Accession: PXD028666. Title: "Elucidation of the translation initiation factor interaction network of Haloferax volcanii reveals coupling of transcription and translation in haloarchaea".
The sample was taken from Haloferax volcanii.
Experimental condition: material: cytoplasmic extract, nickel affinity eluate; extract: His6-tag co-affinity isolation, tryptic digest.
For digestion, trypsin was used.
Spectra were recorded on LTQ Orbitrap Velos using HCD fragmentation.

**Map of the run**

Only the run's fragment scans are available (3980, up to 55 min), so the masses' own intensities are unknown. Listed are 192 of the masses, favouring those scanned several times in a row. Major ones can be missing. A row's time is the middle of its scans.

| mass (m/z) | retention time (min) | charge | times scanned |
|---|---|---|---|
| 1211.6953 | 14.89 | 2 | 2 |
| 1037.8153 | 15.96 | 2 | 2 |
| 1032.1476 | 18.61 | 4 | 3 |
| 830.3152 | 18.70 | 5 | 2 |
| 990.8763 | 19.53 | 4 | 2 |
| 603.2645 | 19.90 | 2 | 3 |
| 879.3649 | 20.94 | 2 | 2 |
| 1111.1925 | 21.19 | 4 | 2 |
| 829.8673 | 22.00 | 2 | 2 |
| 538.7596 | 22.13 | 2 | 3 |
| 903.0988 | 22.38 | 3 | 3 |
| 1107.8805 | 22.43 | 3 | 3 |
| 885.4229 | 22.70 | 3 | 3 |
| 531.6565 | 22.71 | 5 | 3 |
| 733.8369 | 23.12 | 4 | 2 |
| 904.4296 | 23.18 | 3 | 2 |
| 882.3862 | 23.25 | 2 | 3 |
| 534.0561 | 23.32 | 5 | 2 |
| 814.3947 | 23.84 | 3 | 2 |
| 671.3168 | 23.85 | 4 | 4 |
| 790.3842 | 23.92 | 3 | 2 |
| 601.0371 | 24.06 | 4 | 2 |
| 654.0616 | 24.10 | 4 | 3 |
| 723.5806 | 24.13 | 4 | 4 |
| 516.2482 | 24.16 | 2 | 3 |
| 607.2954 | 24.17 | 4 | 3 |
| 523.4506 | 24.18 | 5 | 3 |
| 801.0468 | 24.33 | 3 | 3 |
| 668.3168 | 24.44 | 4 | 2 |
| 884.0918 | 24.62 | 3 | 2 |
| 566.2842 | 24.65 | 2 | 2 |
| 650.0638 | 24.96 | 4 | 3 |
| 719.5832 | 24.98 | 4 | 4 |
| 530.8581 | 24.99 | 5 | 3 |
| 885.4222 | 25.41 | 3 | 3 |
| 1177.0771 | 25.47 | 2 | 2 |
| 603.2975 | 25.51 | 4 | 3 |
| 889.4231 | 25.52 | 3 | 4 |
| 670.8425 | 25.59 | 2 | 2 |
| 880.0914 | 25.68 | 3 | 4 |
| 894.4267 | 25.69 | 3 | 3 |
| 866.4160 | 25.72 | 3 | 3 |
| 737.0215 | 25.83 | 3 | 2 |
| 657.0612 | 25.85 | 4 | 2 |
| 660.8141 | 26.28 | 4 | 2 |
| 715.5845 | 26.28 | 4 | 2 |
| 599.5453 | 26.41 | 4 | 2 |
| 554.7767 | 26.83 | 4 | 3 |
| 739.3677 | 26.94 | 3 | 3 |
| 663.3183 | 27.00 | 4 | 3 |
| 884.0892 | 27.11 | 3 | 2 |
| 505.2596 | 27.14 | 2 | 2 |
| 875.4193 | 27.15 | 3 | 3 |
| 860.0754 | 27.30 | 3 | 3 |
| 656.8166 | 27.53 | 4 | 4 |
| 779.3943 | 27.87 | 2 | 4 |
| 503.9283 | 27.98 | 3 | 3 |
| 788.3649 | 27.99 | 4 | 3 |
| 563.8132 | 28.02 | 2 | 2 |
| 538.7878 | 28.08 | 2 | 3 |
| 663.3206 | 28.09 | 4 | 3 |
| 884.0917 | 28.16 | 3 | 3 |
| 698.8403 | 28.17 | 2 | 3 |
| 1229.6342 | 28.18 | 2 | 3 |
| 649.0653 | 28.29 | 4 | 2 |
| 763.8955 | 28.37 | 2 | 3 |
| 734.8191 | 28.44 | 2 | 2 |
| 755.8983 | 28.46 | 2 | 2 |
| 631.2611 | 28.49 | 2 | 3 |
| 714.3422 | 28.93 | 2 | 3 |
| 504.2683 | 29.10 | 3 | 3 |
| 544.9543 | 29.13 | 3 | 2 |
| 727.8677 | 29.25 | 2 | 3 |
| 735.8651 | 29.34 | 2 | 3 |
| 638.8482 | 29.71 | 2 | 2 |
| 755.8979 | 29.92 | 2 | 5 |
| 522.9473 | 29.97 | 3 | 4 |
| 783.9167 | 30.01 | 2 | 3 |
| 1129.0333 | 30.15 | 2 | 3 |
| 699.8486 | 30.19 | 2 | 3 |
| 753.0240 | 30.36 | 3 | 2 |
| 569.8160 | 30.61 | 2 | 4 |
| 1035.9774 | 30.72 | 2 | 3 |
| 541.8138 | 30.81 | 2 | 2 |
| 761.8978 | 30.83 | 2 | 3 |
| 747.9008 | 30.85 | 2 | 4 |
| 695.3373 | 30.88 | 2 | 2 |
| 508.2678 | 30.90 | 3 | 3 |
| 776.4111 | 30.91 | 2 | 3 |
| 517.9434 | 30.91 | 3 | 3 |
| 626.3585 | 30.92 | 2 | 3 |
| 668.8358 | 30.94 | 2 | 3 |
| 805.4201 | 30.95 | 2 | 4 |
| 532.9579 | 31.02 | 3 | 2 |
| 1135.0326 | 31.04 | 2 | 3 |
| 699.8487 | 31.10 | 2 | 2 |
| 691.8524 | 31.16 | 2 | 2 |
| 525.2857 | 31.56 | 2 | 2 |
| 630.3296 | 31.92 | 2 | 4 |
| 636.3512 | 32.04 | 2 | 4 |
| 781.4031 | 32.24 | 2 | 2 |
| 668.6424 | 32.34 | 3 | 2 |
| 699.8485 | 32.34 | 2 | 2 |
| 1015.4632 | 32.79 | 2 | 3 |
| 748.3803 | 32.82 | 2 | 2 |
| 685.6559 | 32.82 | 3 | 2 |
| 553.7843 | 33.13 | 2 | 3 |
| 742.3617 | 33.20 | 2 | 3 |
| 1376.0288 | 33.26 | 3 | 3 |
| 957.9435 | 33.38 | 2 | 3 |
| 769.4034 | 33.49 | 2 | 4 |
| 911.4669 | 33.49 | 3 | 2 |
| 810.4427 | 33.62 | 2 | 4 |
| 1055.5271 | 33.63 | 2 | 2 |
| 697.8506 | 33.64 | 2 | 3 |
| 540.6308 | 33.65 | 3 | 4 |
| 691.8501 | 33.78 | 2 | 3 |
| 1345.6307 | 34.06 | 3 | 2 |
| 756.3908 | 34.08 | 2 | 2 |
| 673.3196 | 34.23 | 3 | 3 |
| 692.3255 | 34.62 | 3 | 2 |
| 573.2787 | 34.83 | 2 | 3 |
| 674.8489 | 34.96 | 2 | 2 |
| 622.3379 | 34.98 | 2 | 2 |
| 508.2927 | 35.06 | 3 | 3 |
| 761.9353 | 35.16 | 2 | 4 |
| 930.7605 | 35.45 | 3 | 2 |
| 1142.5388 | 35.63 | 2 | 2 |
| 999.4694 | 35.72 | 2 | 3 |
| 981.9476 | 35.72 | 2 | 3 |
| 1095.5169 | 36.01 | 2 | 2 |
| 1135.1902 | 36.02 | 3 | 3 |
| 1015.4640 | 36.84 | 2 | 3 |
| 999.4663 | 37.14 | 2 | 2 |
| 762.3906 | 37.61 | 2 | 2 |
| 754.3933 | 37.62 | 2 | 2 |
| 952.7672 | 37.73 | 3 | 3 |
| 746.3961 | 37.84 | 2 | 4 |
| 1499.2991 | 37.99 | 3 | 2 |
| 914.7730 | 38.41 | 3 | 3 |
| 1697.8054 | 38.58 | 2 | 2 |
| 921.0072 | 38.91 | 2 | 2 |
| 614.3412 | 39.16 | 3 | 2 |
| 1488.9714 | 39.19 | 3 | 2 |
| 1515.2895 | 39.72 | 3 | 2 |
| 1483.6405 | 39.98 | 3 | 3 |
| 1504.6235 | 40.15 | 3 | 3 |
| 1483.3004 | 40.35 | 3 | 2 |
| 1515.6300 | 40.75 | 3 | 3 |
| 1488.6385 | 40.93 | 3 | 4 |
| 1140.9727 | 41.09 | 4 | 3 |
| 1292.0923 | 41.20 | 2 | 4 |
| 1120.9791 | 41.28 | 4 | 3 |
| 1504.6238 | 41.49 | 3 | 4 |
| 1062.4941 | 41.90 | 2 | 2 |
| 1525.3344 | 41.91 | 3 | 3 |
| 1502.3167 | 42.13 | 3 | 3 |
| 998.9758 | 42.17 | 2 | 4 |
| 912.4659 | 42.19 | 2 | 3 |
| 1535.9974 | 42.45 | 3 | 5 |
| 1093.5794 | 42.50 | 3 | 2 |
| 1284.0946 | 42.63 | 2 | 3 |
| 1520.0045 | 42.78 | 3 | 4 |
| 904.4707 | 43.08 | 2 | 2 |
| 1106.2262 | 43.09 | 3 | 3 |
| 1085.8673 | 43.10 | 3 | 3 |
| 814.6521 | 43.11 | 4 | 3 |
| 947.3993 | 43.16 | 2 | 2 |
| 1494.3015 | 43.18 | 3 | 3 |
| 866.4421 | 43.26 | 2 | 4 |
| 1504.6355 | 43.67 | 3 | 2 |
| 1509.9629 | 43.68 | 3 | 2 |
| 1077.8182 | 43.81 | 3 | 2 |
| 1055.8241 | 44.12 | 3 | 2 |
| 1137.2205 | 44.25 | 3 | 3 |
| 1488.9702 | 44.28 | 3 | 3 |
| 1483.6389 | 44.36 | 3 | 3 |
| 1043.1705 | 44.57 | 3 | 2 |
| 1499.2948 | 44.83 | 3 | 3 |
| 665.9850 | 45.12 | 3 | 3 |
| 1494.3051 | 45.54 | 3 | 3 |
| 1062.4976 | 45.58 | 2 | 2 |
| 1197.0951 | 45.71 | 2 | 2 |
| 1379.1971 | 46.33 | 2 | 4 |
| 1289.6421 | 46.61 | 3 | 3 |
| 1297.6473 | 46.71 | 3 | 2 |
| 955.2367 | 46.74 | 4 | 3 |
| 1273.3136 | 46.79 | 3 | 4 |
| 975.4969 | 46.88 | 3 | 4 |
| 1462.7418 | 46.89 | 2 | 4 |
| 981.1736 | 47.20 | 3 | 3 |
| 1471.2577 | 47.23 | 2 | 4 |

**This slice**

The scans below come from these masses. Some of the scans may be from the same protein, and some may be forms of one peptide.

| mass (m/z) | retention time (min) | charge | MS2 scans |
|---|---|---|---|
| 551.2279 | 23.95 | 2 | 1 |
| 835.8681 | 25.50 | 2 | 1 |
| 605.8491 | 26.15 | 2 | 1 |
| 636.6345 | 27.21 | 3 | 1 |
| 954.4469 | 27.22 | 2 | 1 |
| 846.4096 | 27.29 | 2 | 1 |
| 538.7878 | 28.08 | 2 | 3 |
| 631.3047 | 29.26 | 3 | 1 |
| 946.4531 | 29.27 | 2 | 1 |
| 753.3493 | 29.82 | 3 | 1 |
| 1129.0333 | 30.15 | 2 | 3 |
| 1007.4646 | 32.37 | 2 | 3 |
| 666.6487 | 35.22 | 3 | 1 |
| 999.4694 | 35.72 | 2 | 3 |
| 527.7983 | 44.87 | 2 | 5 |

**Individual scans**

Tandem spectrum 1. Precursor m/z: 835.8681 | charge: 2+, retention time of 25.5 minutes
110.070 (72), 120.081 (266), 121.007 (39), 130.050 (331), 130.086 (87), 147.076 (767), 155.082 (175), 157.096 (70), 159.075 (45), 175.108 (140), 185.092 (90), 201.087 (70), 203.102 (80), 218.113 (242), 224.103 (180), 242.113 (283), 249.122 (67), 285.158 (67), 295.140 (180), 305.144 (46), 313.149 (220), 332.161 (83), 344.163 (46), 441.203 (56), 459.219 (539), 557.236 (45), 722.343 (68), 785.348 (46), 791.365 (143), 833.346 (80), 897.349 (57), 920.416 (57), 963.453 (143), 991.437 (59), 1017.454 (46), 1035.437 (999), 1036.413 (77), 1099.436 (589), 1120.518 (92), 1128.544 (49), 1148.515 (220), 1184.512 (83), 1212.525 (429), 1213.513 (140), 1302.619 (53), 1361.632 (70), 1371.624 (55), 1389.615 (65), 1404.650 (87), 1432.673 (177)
Call: TTFESM(+15.99)RDDLPGSAQ (confidence 98%)
What each peak is: y1 +Q = 147.076; y2 +A = 218.113; y3 +S = 305.144; y5 +PG = 459.219; y14++ = 785.348; b2 +TT = 203.102; b9 = 1099.436; b10 +L = 1212.525; y1-NH3 = 130.050; y2-NH3 = 201.087; b2-H2O = 185.092; b3-H2O = 332.161; b8-CH4SO = 920.416; b9-CH4SO = 1035.437; b10-CH4SO = 1148.515; a2 = 175.108; internal PG = 155.082; internal SA = 159.075; internal PGS-H2O = 224.103; internal PGS = 242.113; internal TF = 249.122; internal PGSA = 313.149; F immonium = 120.081

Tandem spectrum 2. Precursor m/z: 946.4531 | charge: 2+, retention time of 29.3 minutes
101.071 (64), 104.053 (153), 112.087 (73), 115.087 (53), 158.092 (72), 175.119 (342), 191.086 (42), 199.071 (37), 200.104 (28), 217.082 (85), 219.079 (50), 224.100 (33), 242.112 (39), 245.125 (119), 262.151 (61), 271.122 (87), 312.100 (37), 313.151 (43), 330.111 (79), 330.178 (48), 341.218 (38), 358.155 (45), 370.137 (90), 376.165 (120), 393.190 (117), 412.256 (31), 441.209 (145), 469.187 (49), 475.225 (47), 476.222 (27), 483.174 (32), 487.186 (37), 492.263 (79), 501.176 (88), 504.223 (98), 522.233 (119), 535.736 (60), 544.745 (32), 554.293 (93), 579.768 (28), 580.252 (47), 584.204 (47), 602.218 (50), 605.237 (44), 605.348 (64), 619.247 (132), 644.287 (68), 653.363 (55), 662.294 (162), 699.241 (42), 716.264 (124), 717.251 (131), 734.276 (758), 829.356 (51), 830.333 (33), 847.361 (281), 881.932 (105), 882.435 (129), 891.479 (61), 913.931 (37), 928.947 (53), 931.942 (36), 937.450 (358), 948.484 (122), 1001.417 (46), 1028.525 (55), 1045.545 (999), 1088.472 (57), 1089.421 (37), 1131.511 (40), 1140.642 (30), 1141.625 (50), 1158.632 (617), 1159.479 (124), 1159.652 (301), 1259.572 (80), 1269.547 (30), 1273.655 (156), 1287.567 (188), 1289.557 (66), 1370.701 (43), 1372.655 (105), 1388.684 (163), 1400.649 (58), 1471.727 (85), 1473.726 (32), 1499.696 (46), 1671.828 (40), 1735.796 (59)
Call: ESMRDDLPGSAQIVMSR (confidence 99%)
What each peak is: y1 +R = 175.119; y2 +S = 262.151; y3 +M = 393.190; y4 +V = 492.263; y5 +I = 605.348; y8 +SAQ = 891.479; y9 +G = 948.484; y10 +P = 1045.545; y11 +L = 1158.632; y12 +D = 1273.655; y13 +D = 1388.684; y16++ +SMR = 881.932; b2 +ES = 217.082; b4 +MR = 504.223; b5 +D = 619.247; b6 +D = 734.276; b7 +L = 847.361; b10 +PGS = 1088.472; b10++ = 544.745; b11++ +A = 580.252; b12 +Q = 1287.567; b12++ = 644.287; b13 +I = 1400.649; b14 +V = 1499.696; y1-NH3 = 158.092; y2-NH3 = 245.125; y3-NH3 = 376.165; y10-NH3 = 1028.525; b2-H2O = 199.071; b3-H2O = 330.111; b5-NH3 = 602.218; b6-H2O = 716.264; b6-NH3 = 717.251; b7-H2O = 829.356; b7-NH3 = 830.333; b10-H2O++ = 535.736; b12-H2O = 1269.547; a12 = 1259.572; a13 = 1372.655; a14 = 1471.727; precursor-H2O++ = 937.450; internal SM-CO = 191.086; internal AQ = 200.104; internal SM = 219.079; internal PGS = 242.112; internal PGSA = 313.151; internal QIV = 341.218; internal AQIV = 412.256; internal PGSAQ = 441.209; internal PGSAQI = 554.293; Q immonium = 101.071; M immonium = 104.053; R-NH3 immonium = 112.087; y16++ isotope = 882.435

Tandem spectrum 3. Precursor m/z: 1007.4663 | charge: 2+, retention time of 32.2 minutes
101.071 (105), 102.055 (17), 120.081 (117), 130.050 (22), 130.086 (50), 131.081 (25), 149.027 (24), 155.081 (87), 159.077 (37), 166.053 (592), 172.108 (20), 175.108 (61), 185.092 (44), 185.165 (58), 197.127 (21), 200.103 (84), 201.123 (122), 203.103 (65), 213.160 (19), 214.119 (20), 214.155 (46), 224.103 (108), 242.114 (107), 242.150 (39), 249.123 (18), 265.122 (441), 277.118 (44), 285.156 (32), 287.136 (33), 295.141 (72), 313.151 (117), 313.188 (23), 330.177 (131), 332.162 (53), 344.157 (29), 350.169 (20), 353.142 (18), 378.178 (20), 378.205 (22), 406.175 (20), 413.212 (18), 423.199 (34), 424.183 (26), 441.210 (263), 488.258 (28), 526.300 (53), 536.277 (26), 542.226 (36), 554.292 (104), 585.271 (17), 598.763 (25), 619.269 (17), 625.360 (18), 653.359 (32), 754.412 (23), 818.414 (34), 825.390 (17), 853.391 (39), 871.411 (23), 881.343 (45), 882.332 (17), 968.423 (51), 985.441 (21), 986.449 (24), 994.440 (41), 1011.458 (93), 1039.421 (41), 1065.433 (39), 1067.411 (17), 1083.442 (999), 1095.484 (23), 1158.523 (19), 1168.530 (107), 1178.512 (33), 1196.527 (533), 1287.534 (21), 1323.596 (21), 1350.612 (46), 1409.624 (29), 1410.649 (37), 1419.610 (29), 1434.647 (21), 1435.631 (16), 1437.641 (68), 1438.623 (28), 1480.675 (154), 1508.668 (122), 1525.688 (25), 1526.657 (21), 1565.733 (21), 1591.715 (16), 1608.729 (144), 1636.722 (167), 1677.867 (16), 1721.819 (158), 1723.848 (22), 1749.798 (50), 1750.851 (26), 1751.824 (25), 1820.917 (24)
Call: TTFESMRDDLPGSAQIVM(+15.99) (confidence 99%)
What each peak is: y1 +M(+15.99) = 166.053; y2 +V = 265.122; y3 +I = 378.205; y8 = 818.414; b2 +TT = 203.103; b3 +F = 350.169; b7 = 853.391; b8 +D = 968.423; b9 +D = 1083.442; b9++ = 542.226; b10 +L = 1196.527; b10++ = 598.763; b12 +PG = 1350.612; b13 +S = 1437.641; b14 +A = 1508.668; b15 +Q = 1636.722; b16 +I = 1749.798; y2-CH4SO = 201.123; y8-CH4SO = 754.412; b2-H2O = 185.092; b3-H2O = 332.162; b9-H2O = 1065.433; b10-H2O = 1178.512; b13-H2O = 1419.610; a2 = 175.108; a7 = 825.390; a10 = 1168.530; a14 = 1480.675; a15 = 1608.729; a16 = 1721.819; internal SA-CO = 131.081; internal PG = 155.081; internal SA = 159.077; internal AQ-CO = 172.108; internal IV-CO = 185.165; internal AQ = 200.103; internal IV = 213.160; internal QI-CO = 214.155; internal PGS-H2O = 224.103; internal PGS = 242.114; internal QI = 242.150; internal TF = 249.123; internal FE = 277.118; internal SAQ = 287.136; internal PGSA = 313.151; internal AQI = 313.188; internal GSAQ = 344.157; internal PGSAQ = 441.210; internal PGSAQI = 554.292; Q immonium = 101.071; E immonium = 102.055; F immonium = 120.081

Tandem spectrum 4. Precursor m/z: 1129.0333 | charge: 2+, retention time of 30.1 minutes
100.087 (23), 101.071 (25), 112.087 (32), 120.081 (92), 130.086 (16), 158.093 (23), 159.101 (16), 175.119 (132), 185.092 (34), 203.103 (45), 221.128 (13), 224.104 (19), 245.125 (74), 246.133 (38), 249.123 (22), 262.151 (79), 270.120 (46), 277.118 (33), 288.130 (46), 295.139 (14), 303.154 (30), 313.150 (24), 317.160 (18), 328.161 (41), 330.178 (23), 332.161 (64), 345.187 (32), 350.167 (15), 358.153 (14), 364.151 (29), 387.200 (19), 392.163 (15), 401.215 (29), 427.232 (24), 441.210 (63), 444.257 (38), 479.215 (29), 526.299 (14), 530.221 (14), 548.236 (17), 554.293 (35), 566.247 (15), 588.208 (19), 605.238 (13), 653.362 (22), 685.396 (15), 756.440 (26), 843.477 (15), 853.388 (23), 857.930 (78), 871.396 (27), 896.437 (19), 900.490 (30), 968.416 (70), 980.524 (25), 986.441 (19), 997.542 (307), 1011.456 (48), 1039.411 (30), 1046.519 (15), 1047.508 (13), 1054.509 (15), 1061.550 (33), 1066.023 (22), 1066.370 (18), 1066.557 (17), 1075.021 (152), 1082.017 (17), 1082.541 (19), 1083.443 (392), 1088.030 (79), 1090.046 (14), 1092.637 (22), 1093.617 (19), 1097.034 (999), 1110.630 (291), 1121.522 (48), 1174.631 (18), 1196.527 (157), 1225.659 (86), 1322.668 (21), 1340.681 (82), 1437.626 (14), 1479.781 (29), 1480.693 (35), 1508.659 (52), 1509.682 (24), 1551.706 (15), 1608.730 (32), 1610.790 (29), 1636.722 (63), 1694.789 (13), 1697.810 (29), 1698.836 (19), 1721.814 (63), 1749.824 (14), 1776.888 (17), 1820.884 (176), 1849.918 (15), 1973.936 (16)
Compared with scan 3, the neutral mass is about 243.13 Da heavier. Shared peaks include scan 3's b7, b8, b9, b10, b13, b14, b15 and b16. Moved by the same mass: scan 3's y8 to 1061.550 (y10 here).
Call: TTFESMRDDLPGSAQIVM(+15.99)SR (confidence 99%)
What each peak is: y1 +R = 175.119; y2 +S = 262.151; y10 = 1061.550; y11 +L = 1174.631; b2 +TT = 203.103; b3 +F = 350.167; b4 +E = 479.215; b5 +S = 566.247; b7 +MR = 853.388; b8 +D = 968.416; b9 +D = 1083.443; b10 +L = 1196.527; b13 +PGS = 1437.626; b14 +A = 1508.659; b15 +Q = 1636.722; b16 +I = 1749.824; y1-NH3 = 158.093; y2-NH3 = 245.125; y3-CH4SO = 345.187; y3-NH3 = 392.163; y4-CH4SO = 444.257; y6-CH4SO = 685.396; y7-CH4SO = 756.440; y9-CH4SO = 900.490; y10-CH4SO = 997.542; y11-CH4SO = 1110.630; y12-CH4SO = 1225.659; y13-CH4SO = 1340.681; b2-H2O = 185.092; b3-H2O = 332.161; b5-H2O = 548.236; a15 = 1608.730; a16 = 1721.814; precursor-CH4SO++ = 1097.034; internal PGSA = 313.150; internal FES = 364.151; internal PGSAQ = 441.210; internal PGSAQI = 554.293; Q immonium = 101.071; R-NH3 immonium = 112.087; F immonium = 120.081

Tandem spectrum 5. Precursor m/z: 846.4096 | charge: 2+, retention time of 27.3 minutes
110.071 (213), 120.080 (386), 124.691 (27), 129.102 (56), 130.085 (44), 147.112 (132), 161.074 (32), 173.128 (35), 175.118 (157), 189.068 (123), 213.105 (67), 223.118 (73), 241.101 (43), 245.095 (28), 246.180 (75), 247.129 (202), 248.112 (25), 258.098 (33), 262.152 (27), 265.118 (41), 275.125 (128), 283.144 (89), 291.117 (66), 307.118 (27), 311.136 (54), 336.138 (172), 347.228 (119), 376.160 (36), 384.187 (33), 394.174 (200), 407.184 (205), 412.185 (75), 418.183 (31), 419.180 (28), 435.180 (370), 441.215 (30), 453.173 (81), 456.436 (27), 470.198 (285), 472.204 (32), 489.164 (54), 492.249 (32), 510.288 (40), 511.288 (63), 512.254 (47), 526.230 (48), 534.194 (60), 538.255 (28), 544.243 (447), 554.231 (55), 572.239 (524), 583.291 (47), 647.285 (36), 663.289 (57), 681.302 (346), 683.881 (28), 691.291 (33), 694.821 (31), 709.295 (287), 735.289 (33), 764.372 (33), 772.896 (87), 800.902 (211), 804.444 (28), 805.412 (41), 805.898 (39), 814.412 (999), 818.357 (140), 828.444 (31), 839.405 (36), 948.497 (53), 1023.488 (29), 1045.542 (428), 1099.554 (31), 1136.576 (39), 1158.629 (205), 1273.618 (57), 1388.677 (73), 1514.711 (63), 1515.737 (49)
Relative to scan 2, the neutral mass is about 200.09 Da lighter. The peaks in common include scan 2's y1, y2, y9, y10, y11 and y13. Shifted by that mass, divided by the ion's charge: scan 2's b6 to 534.194 (b4 here), b7 to 647.285 (b5 here), b12++ to 544.243 (b10++ here).
Call: M(+15.99)RDDLPGSAQIVMSR (confidence 99%)
What each peak is: y1 +R = 175.118; y2 +S = 262.152; y7 = 804.444; y9 +GS = 948.497; y10 +P = 1045.542; y11 +L = 1158.629; y13 +DD = 1388.677; y14++ +R = 772.896; b4 = 534.194; b5 +L = 647.285; b10++ = 544.243; y3-NH3 = 376.160; y14-NH3++ = 764.372; b4-CH4SO = 470.198; b10-CH4SO = 1023.488; precursor-CH4SO++ = 814.412

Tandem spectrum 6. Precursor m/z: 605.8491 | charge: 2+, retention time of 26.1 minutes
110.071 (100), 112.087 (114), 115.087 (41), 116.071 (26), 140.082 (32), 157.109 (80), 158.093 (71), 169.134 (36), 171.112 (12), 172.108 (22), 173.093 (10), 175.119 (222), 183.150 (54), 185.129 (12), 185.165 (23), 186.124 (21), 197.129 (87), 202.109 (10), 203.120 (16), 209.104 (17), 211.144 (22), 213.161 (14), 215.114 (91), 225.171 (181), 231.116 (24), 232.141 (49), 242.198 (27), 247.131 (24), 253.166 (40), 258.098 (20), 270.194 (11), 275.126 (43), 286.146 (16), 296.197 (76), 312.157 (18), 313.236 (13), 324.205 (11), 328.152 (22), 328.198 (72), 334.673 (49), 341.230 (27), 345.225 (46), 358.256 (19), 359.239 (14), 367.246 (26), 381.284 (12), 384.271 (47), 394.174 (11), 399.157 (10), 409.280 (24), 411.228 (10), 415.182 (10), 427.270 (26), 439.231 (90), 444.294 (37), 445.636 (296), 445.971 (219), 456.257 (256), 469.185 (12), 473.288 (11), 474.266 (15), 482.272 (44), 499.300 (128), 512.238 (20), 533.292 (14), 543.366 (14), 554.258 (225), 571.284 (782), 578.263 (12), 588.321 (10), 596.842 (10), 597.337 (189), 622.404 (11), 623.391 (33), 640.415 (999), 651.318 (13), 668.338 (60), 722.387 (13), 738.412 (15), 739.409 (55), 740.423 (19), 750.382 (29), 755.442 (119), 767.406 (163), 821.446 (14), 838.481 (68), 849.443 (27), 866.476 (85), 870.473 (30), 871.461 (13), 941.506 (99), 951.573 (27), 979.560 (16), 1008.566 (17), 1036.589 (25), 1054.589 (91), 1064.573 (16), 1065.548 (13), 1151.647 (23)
Call: RIADDPVVLGR (confidence 99%)
What each peak is: y1 +R = 175.119; y2 +G = 232.141; y3 +L = 345.225; y4 +V = 444.294; y5 +V = 543.366; y6 +P = 640.415; y7 +D = 755.442; y8 +D = 870.473; y9 +A = 941.506; y10 +I = 1054.589; b2 +RI = 270.194; b3 +A = 341.230; b4 +D = 456.257; b5 +D = 571.284; b5++ = 286.146; b6 +P = 668.338; b6++ = 334.673; b7 +V = 767.406; b8 +V = 866.476; b9 +L = 979.560; b10 +G = 1036.589; y1-H2O = 157.109; y1-NH3 = 158.093; y2-NH3 = 215.114; y3-NH3 = 328.198; y4-NH3 = 427.270; y6-NH3 = 623.391; y7-NH3 = 738.412; b2-NH3 = 253.166; b3-NH3 = 324.205; b4-NH3 = 439.231; b5-NH3 = 554.258; b7-NH3 = 750.382; b8-NH3 = 849.443; a2 = 242.198; a3 = 313.236; a7 = 739.409; a8 = 838.481; precursor-H2O++ = 596.842; precursor-NH3++ = 597.337; internal PV-CO = 169.134; internal LG = 171.112; internal IA = 185.129; internal VL-CO = 185.165; internal PV = 197.129; internal VL = 213.161; internal PVV = 296.197; internal DPV = 312.157; internal PVVL = 409.280; internal DPVV = 411.228; internal IADD = 415.182; R-NH3 immonium = 112.087

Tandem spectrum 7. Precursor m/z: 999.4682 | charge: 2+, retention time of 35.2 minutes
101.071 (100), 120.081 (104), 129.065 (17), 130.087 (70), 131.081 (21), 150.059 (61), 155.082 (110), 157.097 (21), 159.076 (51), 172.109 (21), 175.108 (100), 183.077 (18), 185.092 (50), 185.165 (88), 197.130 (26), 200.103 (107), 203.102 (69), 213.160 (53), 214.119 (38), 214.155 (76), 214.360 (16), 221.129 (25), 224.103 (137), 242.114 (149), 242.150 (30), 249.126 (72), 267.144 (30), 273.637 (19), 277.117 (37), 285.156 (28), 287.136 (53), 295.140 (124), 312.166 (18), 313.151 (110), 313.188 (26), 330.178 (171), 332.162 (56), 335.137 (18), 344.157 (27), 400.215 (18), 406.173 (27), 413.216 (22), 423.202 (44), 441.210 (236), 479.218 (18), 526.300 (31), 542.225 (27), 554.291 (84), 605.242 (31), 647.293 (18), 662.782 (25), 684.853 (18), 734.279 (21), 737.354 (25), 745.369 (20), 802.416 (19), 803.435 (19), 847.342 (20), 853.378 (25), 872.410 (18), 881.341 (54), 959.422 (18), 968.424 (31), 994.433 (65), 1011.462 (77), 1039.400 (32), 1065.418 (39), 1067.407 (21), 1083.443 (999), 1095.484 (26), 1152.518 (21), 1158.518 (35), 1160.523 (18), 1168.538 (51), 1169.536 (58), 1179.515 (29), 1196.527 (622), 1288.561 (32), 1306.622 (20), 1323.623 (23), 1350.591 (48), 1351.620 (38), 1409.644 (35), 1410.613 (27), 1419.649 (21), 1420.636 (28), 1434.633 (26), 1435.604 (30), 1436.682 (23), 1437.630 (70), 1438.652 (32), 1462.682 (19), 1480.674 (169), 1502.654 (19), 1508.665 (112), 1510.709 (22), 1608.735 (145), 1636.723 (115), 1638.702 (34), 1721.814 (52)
Compared with scan 3, this peptide measures about 16.00 Da lighter. Recurring here: scan 3's b8, b9, b9++, b10, b12, b13, b14 and b15. Moved by the same mass: scan 3's y1 to 150.059, y2 to 249.126, y8 to 802.416.
Call: TTFESMRDDLPGSAQIVM (confidence 99%)
What each peak is: y1 +M = 150.059; y2 +V = 249.126; y8 = 802.416; b2 +TT = 203.102; b4 +FE = 479.218; b7 +SMR = 853.378; b8 +D = 968.424; b9 +D = 1083.443; b9++ = 542.225; b10 +L = 1196.527; b11++ +P = 647.293; b12 +G = 1350.591; b13 +S = 1437.630; b14 +A = 1508.665; b15 +Q = 1636.723; b2-H2O = 185.092; b3-H2O = 332.162; b9-H2O = 1065.418; b10-NH3 = 1179.515; a2 = 175.108; a10 = 1168.538; a13 = 1409.644; a14 = 1480.674; a15 = 1608.735; internal SA-CO = 131.081; internal PG = 155.082; internal SA = 159.076; internal AQ-CO = 172.109; internal IV-CO = 185.165; internal AQ = 200.103; internal IV = 213.160; internal QI-CO = 214.155; internal PGS-H2O = 224.103; internal PGS = 242.114; internal QI = 242.150; internal FE = 277.117; internal SAQ = 287.136; internal PGSA = 313.151; internal AQI = 313.188; internal GSAQ = 344.157; internal PGSAQ = 441.210; internal PGSAQI = 554.291; Q immonium = 101.071; F immonium = 120.081; a10 isotope = 1169.536

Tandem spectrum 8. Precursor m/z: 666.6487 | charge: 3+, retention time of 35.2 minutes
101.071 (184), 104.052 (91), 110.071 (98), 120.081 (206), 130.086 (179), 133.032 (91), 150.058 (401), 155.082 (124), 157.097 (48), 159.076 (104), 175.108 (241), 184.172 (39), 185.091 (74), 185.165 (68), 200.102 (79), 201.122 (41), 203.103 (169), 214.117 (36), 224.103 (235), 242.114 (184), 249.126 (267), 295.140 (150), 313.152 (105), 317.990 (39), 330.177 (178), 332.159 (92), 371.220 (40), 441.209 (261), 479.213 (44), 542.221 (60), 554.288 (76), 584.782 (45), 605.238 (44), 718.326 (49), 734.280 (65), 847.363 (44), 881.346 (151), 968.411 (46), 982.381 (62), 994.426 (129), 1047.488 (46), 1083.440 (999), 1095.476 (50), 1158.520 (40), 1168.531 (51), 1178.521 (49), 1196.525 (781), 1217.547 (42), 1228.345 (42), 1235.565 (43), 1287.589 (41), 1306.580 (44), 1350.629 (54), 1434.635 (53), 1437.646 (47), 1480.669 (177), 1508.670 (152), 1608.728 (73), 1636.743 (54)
The same neutral mass as scan 7, at another charge and at about the same time. Shared peaks include scan 7's b9, b9++, b10, b13, b14, b15, y1 and y2.
Call: TTFESMRDDLPGSAQIVM (confidence 99%)
What each peak is: y1 +M = 150.058; y2 +V = 249.126; b2 +TT = 203.103; b4 +FE = 479.213; b8 = 968.411; b9 +D = 1083.440; b9++ = 542.221; b10 +L = 1196.525; b13 +PGS = 1437.646; b14 +A = 1508.670; b15 +Q = 1636.743; b2-H2O = 185.091; b3-H2O = 332.159; b10-H2O = 1178.521; a2 = 175.108; a10 = 1168.531; a14 = 1480.669; a15 = 1608.728; internal PG = 155.082; internal SA = 159.076; internal AQ = 200.102; internal PGS-H2O = 224.103; internal PGS = 242.114; internal PGSA = 313.152; internal PGSAQ = 441.209; Q immonium = 101.071; M immonium = 104.052; F immonium = 120.081

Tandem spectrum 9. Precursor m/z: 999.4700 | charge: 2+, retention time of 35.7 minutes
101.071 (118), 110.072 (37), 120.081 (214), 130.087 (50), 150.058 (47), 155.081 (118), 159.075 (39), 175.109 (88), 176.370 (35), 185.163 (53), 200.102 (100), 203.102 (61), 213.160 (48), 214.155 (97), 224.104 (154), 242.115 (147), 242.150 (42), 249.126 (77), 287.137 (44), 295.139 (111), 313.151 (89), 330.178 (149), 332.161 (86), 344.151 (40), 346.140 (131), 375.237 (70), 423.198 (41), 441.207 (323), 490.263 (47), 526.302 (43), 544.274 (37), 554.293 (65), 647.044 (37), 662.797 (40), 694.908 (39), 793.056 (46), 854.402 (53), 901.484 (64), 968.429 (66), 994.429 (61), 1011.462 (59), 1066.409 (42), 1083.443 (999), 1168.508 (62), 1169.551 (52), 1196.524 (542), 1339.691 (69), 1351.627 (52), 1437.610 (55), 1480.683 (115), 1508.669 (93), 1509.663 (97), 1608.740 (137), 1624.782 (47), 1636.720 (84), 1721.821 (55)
Same neutral mass as scan 8, at another charge and at about the same time. The peaks in common include scan 8's b2, b8, b9, b10, b14, b15, y1 and y2.
Call: TTFESMRDDLPGSAQIVM (confidence 99%)
What each peak is: y1 +M = 150.058; y2 +V = 249.126; y4 +QI = 490.263; b2 +TT = 203.102; b8 = 968.429; b9 +D = 1083.443; b10 +L = 1196.524; b13 +PGS = 1437.610; b14 +A = 1508.669; b15 +Q = 1636.720; y5-NH3 = 544.274; b3-H2O = 332.161; b9-NH3 = 1066.409; a2 = 175.109; internal PG = 155.081; internal SA = 159.075; internal IV-CO = 185.163; internal AQ = 200.102; internal IV = 213.160; internal QI-CO = 214.155; internal PGS-H2O = 224.104; internal PGS = 242.115; internal QI = 242.150; internal PGSA = 313.151; internal PGSAQ = 441.207; internal PGSAQI = 554.293; Q immonium = 101.071; F immonium = 120.081; b14 isotope = 1509.663

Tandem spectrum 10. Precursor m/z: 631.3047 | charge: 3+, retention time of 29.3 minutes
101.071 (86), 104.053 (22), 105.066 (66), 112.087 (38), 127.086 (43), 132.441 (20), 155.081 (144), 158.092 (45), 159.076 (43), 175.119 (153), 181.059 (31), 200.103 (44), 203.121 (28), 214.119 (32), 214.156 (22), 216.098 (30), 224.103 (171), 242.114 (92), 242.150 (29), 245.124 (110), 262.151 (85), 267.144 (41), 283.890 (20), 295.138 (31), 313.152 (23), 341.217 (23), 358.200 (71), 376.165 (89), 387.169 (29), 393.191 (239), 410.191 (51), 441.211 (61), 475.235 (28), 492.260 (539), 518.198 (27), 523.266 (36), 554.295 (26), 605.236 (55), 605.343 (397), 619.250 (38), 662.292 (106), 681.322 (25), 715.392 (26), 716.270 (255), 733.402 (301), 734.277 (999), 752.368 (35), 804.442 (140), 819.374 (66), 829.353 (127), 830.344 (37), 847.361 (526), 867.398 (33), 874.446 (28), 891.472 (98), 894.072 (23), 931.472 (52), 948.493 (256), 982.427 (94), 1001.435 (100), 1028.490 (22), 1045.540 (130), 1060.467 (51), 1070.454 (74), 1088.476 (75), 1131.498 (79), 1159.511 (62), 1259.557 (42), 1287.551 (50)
Same neutral mass as scan 2, at another charge and at about the same time. The peaks in common include that scan's y1, y2, y3, y4, y5, y8, y9 and y10.
Call: ESMRDDLPGSAQIVMSR (confidence 99%)
What each peak is: y1 +R = 175.119; y2 +S = 262.151; y3 +M = 393.191; y4 +V = 492.260; y5 +I = 605.343; y6 +Q = 733.402; y7 +A = 804.442; y8 +S = 891.472; y9 +G = 948.493; y10 +P = 1045.540; b5 = 619.250; b6 +D = 734.277; b7 +L = 847.361; b9 +PG = 1001.435; b10 +S = 1088.476; b11 +A = 1159.511; y1-NH3 = 158.092; y2-NH3 = 245.124; y3-NH3 = 376.165; y4-NH3 = 475.235; y6-H2O = 715.392; y6-H2O++ = 358.200; y8-NH3 = 874.446; y9-NH3 = 931.472; b6-H2O = 716.270; b7-H2O = 829.353; b10-H2O = 1070.454; a10 = 1060.467; internal PG-CO = 127.086; internal PG = 155.081; internal SA = 159.076; internal AQ = 200.103; internal QI-CO = 214.156; internal GSA = 216.098; internal PGS-H2O = 224.103; internal PGS = 242.114; internal QI = 242.150; internal PGSA = 313.152; internal QIV = 341.217; internal PGSAQ = 441.211; internal PGSAQI = 554.295; Q immonium = 101.071; M immonium = 104.053; R-NH3 immonium = 112.087

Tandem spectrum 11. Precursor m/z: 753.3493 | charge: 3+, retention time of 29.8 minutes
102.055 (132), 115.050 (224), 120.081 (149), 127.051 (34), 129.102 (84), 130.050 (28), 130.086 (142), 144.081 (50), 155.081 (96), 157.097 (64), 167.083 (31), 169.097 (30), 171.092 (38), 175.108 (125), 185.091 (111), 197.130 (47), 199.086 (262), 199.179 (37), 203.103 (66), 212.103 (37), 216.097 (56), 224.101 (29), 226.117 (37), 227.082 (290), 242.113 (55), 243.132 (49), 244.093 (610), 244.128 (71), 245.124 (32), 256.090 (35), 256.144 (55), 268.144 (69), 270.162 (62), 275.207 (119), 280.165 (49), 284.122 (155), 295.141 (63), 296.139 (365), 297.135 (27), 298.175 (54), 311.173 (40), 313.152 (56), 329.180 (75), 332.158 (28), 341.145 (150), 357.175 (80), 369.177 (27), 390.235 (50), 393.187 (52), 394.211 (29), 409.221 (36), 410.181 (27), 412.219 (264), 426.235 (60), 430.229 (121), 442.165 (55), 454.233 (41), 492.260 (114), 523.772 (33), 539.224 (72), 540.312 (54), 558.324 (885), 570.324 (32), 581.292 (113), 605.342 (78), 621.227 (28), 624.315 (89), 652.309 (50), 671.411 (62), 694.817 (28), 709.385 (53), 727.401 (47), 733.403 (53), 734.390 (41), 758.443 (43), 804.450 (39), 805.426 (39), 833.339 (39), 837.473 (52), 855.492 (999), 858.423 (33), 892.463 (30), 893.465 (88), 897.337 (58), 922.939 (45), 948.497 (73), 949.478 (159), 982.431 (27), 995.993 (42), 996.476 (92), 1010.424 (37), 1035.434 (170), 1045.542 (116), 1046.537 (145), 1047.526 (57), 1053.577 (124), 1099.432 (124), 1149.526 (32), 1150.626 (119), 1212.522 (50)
Relative to scan 1, the neutral mass is about 587.30 Da heavier. Shared peaks include scan 1's b2, b9 and b10. Shifted by that mass: that scan's y1 to 734.390 (y6 here), y2 to 805.426 (y7 here), y3 to 892.463 (y8 here), y5 to 1046.537 (y10 here).
Call: TTFESM(+15.99)RDDLPGSAQ(+0.98)IVMSR (confidence 85%); alternatively another sequence or form (confidence 15%)
What each peak is: y3 +MSR = 393.187; y4 +V = 492.260; y5 +I = 605.342; y6 +Q(+0.98) = 734.390; y7 +A = 805.426; y8 +S = 892.463; y9 +G = 949.478; y10 +P = 1046.537; y10++ = 523.772; b2 +TT = 203.103; b9 = 1099.432; b10 +L = 1212.522; y2-NH3 = 245.124; y7-H2O++ = 394.211; b2-H2O = 185.091; b3-H2O = 332.158; b9-CH4SO = 1035.434; a2 = 175.108; E immonium = 102.055; F immonium = 120.081

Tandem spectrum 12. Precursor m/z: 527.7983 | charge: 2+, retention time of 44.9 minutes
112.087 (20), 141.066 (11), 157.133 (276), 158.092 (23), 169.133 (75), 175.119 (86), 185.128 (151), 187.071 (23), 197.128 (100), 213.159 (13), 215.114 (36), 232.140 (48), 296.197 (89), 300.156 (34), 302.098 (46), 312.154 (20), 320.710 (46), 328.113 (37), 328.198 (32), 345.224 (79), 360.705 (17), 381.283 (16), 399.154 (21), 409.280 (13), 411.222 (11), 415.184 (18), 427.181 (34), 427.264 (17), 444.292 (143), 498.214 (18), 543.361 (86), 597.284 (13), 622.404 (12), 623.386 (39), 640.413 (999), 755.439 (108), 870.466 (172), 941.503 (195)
Compared with scan 6, the neutral mass is about 156.10 Da lighter. Shared peaks include scan 6's y2, y3, y4, y5, y6, y7, y8 and y9. Shifted by that mass: scan 6's b3 to 185.128 (b2 here), b4 to 300.156 (b3 here), b5 to 415.184 (b4 here).
Call: IADDPVVLGR (confidence 99%)
What each peak is: y1 +R = 175.119; y2 +G = 232.140; y3 +L = 345.224; y4 +V = 444.292; y5 +V = 543.361; y6 +P = 640.413; y6++ = 320.710; y7 +D = 755.439; y8 +D = 870.466; y9 +A = 941.503; b2 +IA = 185.128; b3 +D = 300.156; b4 +D = 415.184; y1-NH3 = 158.092; y2-NH3 = 215.114; y3-NH3 = 328.198; y4-NH3 = 427.264; y6-NH3 = 623.386; a2 = 157.133; internal PV-CO = 169.133; internal AD = 187.071; internal PV = 197.128; internal VL = 213.159; internal PVV = 296.197; internal ADD = 302.098; internal DPV = 312.154; internal DDP = 328.113; internal PVVL = 409.280; internal DPVV = 411.222; internal DDPV = 427.181; R-NH3 immonium = 112.087

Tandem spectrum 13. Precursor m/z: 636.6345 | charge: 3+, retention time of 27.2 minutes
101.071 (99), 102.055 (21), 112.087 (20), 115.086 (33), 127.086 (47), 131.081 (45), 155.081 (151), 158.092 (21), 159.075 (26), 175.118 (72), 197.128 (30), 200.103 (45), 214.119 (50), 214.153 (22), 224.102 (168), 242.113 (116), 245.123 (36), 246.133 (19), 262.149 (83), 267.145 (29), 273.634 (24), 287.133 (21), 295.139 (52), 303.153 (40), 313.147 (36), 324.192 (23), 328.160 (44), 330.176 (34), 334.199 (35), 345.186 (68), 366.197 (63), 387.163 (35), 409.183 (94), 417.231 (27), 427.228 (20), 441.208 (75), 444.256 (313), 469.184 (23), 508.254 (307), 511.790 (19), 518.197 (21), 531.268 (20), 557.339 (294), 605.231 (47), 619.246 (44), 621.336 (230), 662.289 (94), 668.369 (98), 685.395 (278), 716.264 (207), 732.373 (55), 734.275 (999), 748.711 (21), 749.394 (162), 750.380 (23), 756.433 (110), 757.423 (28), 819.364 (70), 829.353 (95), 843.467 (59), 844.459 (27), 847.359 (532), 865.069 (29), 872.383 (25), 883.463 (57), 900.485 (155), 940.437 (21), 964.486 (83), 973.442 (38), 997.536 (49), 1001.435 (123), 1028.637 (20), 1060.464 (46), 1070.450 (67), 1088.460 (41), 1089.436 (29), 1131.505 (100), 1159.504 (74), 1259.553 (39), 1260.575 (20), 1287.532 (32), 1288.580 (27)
Compared with scan 10, the neutral mass is about 15.99 Da heavier. Recurring here: scan 10's b5, b6, b7, b9, b10, b11, y1 and y2. Moved by the same mass: scan 10's y3 to 409.183, y4 to 508.254, y5 to 621.336, y6 to 749.394, y9 to 964.486.
Call: ESMRDDLPGSAQIVM(+15.99)SR (confidence 99%)
What each peak is: y1 +R = 175.118; y2 +S = 262.149; y3 +M(+15.99) = 409.183; y4 +V = 508.254; y5 +I = 621.336; y6 +Q = 749.394; y9 +GSA = 964.486; y10++ +P = 531.268; b5 = 619.246; b6 +D = 734.275; b7 +L = 847.359; b9 +PG = 1001.435; b10 +S = 1088.460; b11 +A = 1159.504; y1-NH3 = 158.092; y2-NH3 = 245.123; y3-CH4SO = 345.186; y4-CH4SO = 444.256; y5-CH4SO = 557.339; y6-CH4SO = 685.395; y6-NH3 = 732.373; y6-H2O++ = 366.197; y7-CH4SO = 756.433; y8-CH4SO = 843.467; y9-CH4SO = 900.485; y10-CH4SO = 997.536; b6-H2O = 716.264; b7-H2O = 829.353; b10-H2O = 1070.450; a1 = 102.055; a7 = 819.364; a9 = 973.442; a10 = 1060.464; a11 = 1131.505; internal PG-CO = 127.086; internal SA-CO = 131.081; internal PG = 155.081; internal SA = 159.075; internal AQ = 200.103; internal PGS-H2O = 224.102; internal PGS = 242.113; internal SAQ = 287.133; internal PGSA = 313.147; internal RDD = 387.163; internal PGSAQ = 441.208; internal MRDD = 518.197; Q immonium = 101.071; R-NH3 immonium = 112.087

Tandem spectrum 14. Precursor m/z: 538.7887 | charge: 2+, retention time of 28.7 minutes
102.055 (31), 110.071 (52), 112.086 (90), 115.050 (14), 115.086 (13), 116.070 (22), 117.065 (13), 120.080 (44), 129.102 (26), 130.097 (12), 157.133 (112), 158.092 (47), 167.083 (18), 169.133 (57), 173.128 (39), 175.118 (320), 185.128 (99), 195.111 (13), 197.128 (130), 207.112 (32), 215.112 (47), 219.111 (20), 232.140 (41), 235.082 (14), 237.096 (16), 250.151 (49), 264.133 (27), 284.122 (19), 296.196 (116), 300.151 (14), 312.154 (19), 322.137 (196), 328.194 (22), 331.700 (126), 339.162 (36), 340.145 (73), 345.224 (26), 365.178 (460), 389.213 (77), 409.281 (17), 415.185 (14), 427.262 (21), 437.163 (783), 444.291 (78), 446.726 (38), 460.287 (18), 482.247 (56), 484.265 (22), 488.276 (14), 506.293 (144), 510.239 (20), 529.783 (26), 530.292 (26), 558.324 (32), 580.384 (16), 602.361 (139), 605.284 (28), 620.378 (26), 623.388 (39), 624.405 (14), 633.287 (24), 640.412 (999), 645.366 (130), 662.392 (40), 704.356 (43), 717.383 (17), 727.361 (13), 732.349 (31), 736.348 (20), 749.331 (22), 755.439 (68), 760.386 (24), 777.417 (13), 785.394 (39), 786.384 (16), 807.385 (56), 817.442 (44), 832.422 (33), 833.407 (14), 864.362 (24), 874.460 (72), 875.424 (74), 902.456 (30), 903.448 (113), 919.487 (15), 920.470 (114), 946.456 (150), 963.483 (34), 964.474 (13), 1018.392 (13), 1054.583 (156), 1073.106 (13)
Call: no confident match

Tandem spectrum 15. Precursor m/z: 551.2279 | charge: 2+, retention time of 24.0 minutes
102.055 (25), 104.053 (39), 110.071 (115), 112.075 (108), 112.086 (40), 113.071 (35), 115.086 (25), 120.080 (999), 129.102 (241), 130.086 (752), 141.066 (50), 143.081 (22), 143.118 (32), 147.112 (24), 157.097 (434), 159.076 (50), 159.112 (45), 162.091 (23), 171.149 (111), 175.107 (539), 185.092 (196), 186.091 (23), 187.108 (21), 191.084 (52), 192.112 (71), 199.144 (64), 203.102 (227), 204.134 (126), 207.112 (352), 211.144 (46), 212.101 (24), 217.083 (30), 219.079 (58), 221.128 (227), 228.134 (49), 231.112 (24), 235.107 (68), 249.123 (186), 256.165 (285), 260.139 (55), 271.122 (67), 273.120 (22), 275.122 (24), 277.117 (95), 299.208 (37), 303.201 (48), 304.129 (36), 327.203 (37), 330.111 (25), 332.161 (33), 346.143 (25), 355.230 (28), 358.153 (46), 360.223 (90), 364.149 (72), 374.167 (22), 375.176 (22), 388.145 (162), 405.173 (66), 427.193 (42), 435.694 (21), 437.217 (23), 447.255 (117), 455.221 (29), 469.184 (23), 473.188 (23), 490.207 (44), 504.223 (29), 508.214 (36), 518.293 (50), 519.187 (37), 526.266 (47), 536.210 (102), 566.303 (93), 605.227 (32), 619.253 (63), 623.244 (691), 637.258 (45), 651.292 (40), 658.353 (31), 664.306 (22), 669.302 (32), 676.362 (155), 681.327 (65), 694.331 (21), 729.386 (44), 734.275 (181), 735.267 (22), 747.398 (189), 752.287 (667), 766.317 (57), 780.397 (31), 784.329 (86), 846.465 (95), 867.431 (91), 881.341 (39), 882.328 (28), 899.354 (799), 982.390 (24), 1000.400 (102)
Call: TTFESMRDD (confidence 99%)
What each peak is: y3 +RDD = 405.173; y4 +M = 536.210; y5 +S = 623.244; y6 +E = 752.287; y7 +F = 899.354; y8 +T = 1000.400; b2 +TT = 203.102; b7++ = 427.193; y3-NH3 = 388.145; y4-NH3 = 519.187; y6-H2O = 734.275; y6-NH3 = 735.267; y7-H2O = 881.341; y7-NH3 = 882.328; y8-H2O = 982.390; b2-H2O = 185.092; b3-H2O = 332.161; a2 = 175.107; internal SM-CO = 191.084; internal ES = 217.083; internal SM = 219.079; internal TF-CO = 221.128; internal TF-H2O = 231.112; internal TF = 249.123; internal FE = 277.117; internal FES = 364.149; internal SMRD = 490.207; internal ESMR = 504.223; E immonium = 102.055; M immonium = 104.053; R-NH3 immonium = 112.086; F immonium = 120.080

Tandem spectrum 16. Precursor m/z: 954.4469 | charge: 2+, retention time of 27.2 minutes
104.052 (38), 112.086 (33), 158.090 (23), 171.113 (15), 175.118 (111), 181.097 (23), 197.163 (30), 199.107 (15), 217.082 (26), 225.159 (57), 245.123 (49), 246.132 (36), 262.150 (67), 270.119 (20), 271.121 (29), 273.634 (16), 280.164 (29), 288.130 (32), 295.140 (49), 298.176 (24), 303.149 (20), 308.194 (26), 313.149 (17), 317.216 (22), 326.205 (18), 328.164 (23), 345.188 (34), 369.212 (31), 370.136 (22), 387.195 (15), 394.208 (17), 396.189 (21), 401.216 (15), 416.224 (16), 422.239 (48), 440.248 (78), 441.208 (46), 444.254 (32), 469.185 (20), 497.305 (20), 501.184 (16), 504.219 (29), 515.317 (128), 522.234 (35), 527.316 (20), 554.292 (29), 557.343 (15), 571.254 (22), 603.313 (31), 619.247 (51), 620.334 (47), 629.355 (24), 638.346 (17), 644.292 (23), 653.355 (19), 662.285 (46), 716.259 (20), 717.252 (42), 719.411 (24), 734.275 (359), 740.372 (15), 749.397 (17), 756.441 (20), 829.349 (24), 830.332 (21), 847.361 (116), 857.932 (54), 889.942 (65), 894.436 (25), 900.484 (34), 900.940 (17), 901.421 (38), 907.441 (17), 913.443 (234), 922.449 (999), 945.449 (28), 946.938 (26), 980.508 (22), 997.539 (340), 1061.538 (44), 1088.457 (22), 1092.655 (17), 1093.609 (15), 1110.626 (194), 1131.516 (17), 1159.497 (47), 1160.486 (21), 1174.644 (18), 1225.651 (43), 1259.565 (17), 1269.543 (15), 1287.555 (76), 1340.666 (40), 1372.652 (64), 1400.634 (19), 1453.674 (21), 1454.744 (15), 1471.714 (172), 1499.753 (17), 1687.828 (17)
The same neutral mass as scan 13, at another charge and at about the same time. Recurring here: that scan's b5, b6, b7, b10, b11, y1, y2 and y6.
Call: ESMRDDLPGSAQIVM(+15.99)SR (confidence 99%)
What each peak is: y1 +R = 175.118; y2 +S = 262.150; y6 = 749.397; y10 = 1061.538; y16++ = 889.942; b2 +ES = 217.082; b4 +MR = 504.219; b5 +D = 619.247; b6 +D = 734.275; b7 +L = 847.361; b10 +PGS = 1088.457; b11 +A = 1159.497; b12 +Q = 1287.555; b12++ = 644.292; b13 +I = 1400.634; y1-NH3 = 158.090; y2-NH3 = 245.123; y3-CH4SO = 345.188; y4-CH4SO = 444.254; y5-CH4SO = 557.343; y9-CH4SO = 900.484; y10-CH4SO = 997.539; y11-CH4SO = 1110.626; y12-CH4SO = 1225.651; y16-CH4SO++ = 857.932; b6-H2O = 716.259; b6-NH3 = 717.252; b7-H2O = 829.349; b7-NH3 = 830.332; b11-H2O++ = 571.254; b12-H2O = 1269.543; a12 = 1259.565; a13 = 1372.652; precursor-CH4SO++ = 922.449; precursor-H2O++ = 945.449; internal PGSA = 313.149; internal PGSAQ = 441.208; internal PGSAQI = 554.292; M immonium = 104.052; R-NH3 immonium = 112.086

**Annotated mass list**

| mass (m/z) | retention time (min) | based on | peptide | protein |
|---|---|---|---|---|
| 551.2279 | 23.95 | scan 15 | TTFESMRDD | hdrA |
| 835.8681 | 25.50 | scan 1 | TTFESM(+15.99)RDDLPGSAQ | hdrA |
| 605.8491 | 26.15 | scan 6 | RIADDPVVLGR | hdrA |
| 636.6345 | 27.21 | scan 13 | ESMRDDLPGSAQIVM(+15.99)SR | hdrA |
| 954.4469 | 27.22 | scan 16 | ESMRDDLPGSAQIVM(+15.99)SR | hdrA |
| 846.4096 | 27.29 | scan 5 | M(+15.99)RDDLPGSAQIVMSR | hdrA |
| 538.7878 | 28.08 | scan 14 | unknown | - |
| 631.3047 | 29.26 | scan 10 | ESMRDDLPGSAQIVMSR | hdrA |
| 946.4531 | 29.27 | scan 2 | ESMRDDLPGSAQIVMSR | hdrA |
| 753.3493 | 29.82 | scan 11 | TTFESM(+15.99)RDDLPGSAQ(+0.98)IVMSR | hdrA |
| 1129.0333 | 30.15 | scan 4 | TTFESMRDDLPGSAQIVM(+15.99)SR | hdrA |
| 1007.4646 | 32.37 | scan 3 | TTFESMRDDLPGSAQIVM(+15.99) | hdrA |
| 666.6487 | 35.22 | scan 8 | TTFESMRDDLPGSAQIVM | hdrA |
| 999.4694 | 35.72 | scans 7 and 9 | TTFESMRDDLPGSAQIVM | hdrA |
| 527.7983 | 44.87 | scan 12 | IADDPVVLGR | hdrA |

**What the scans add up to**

- Scans 1, 2, 3, 4, 5, 6, 7, 8, 9, 10, 11, 12, 13, 15 and 16: 8 peptides of Dihydrofolate reductase HdrA (hdrA, P15093). These scans cover residues 36-66 of its 162 residues.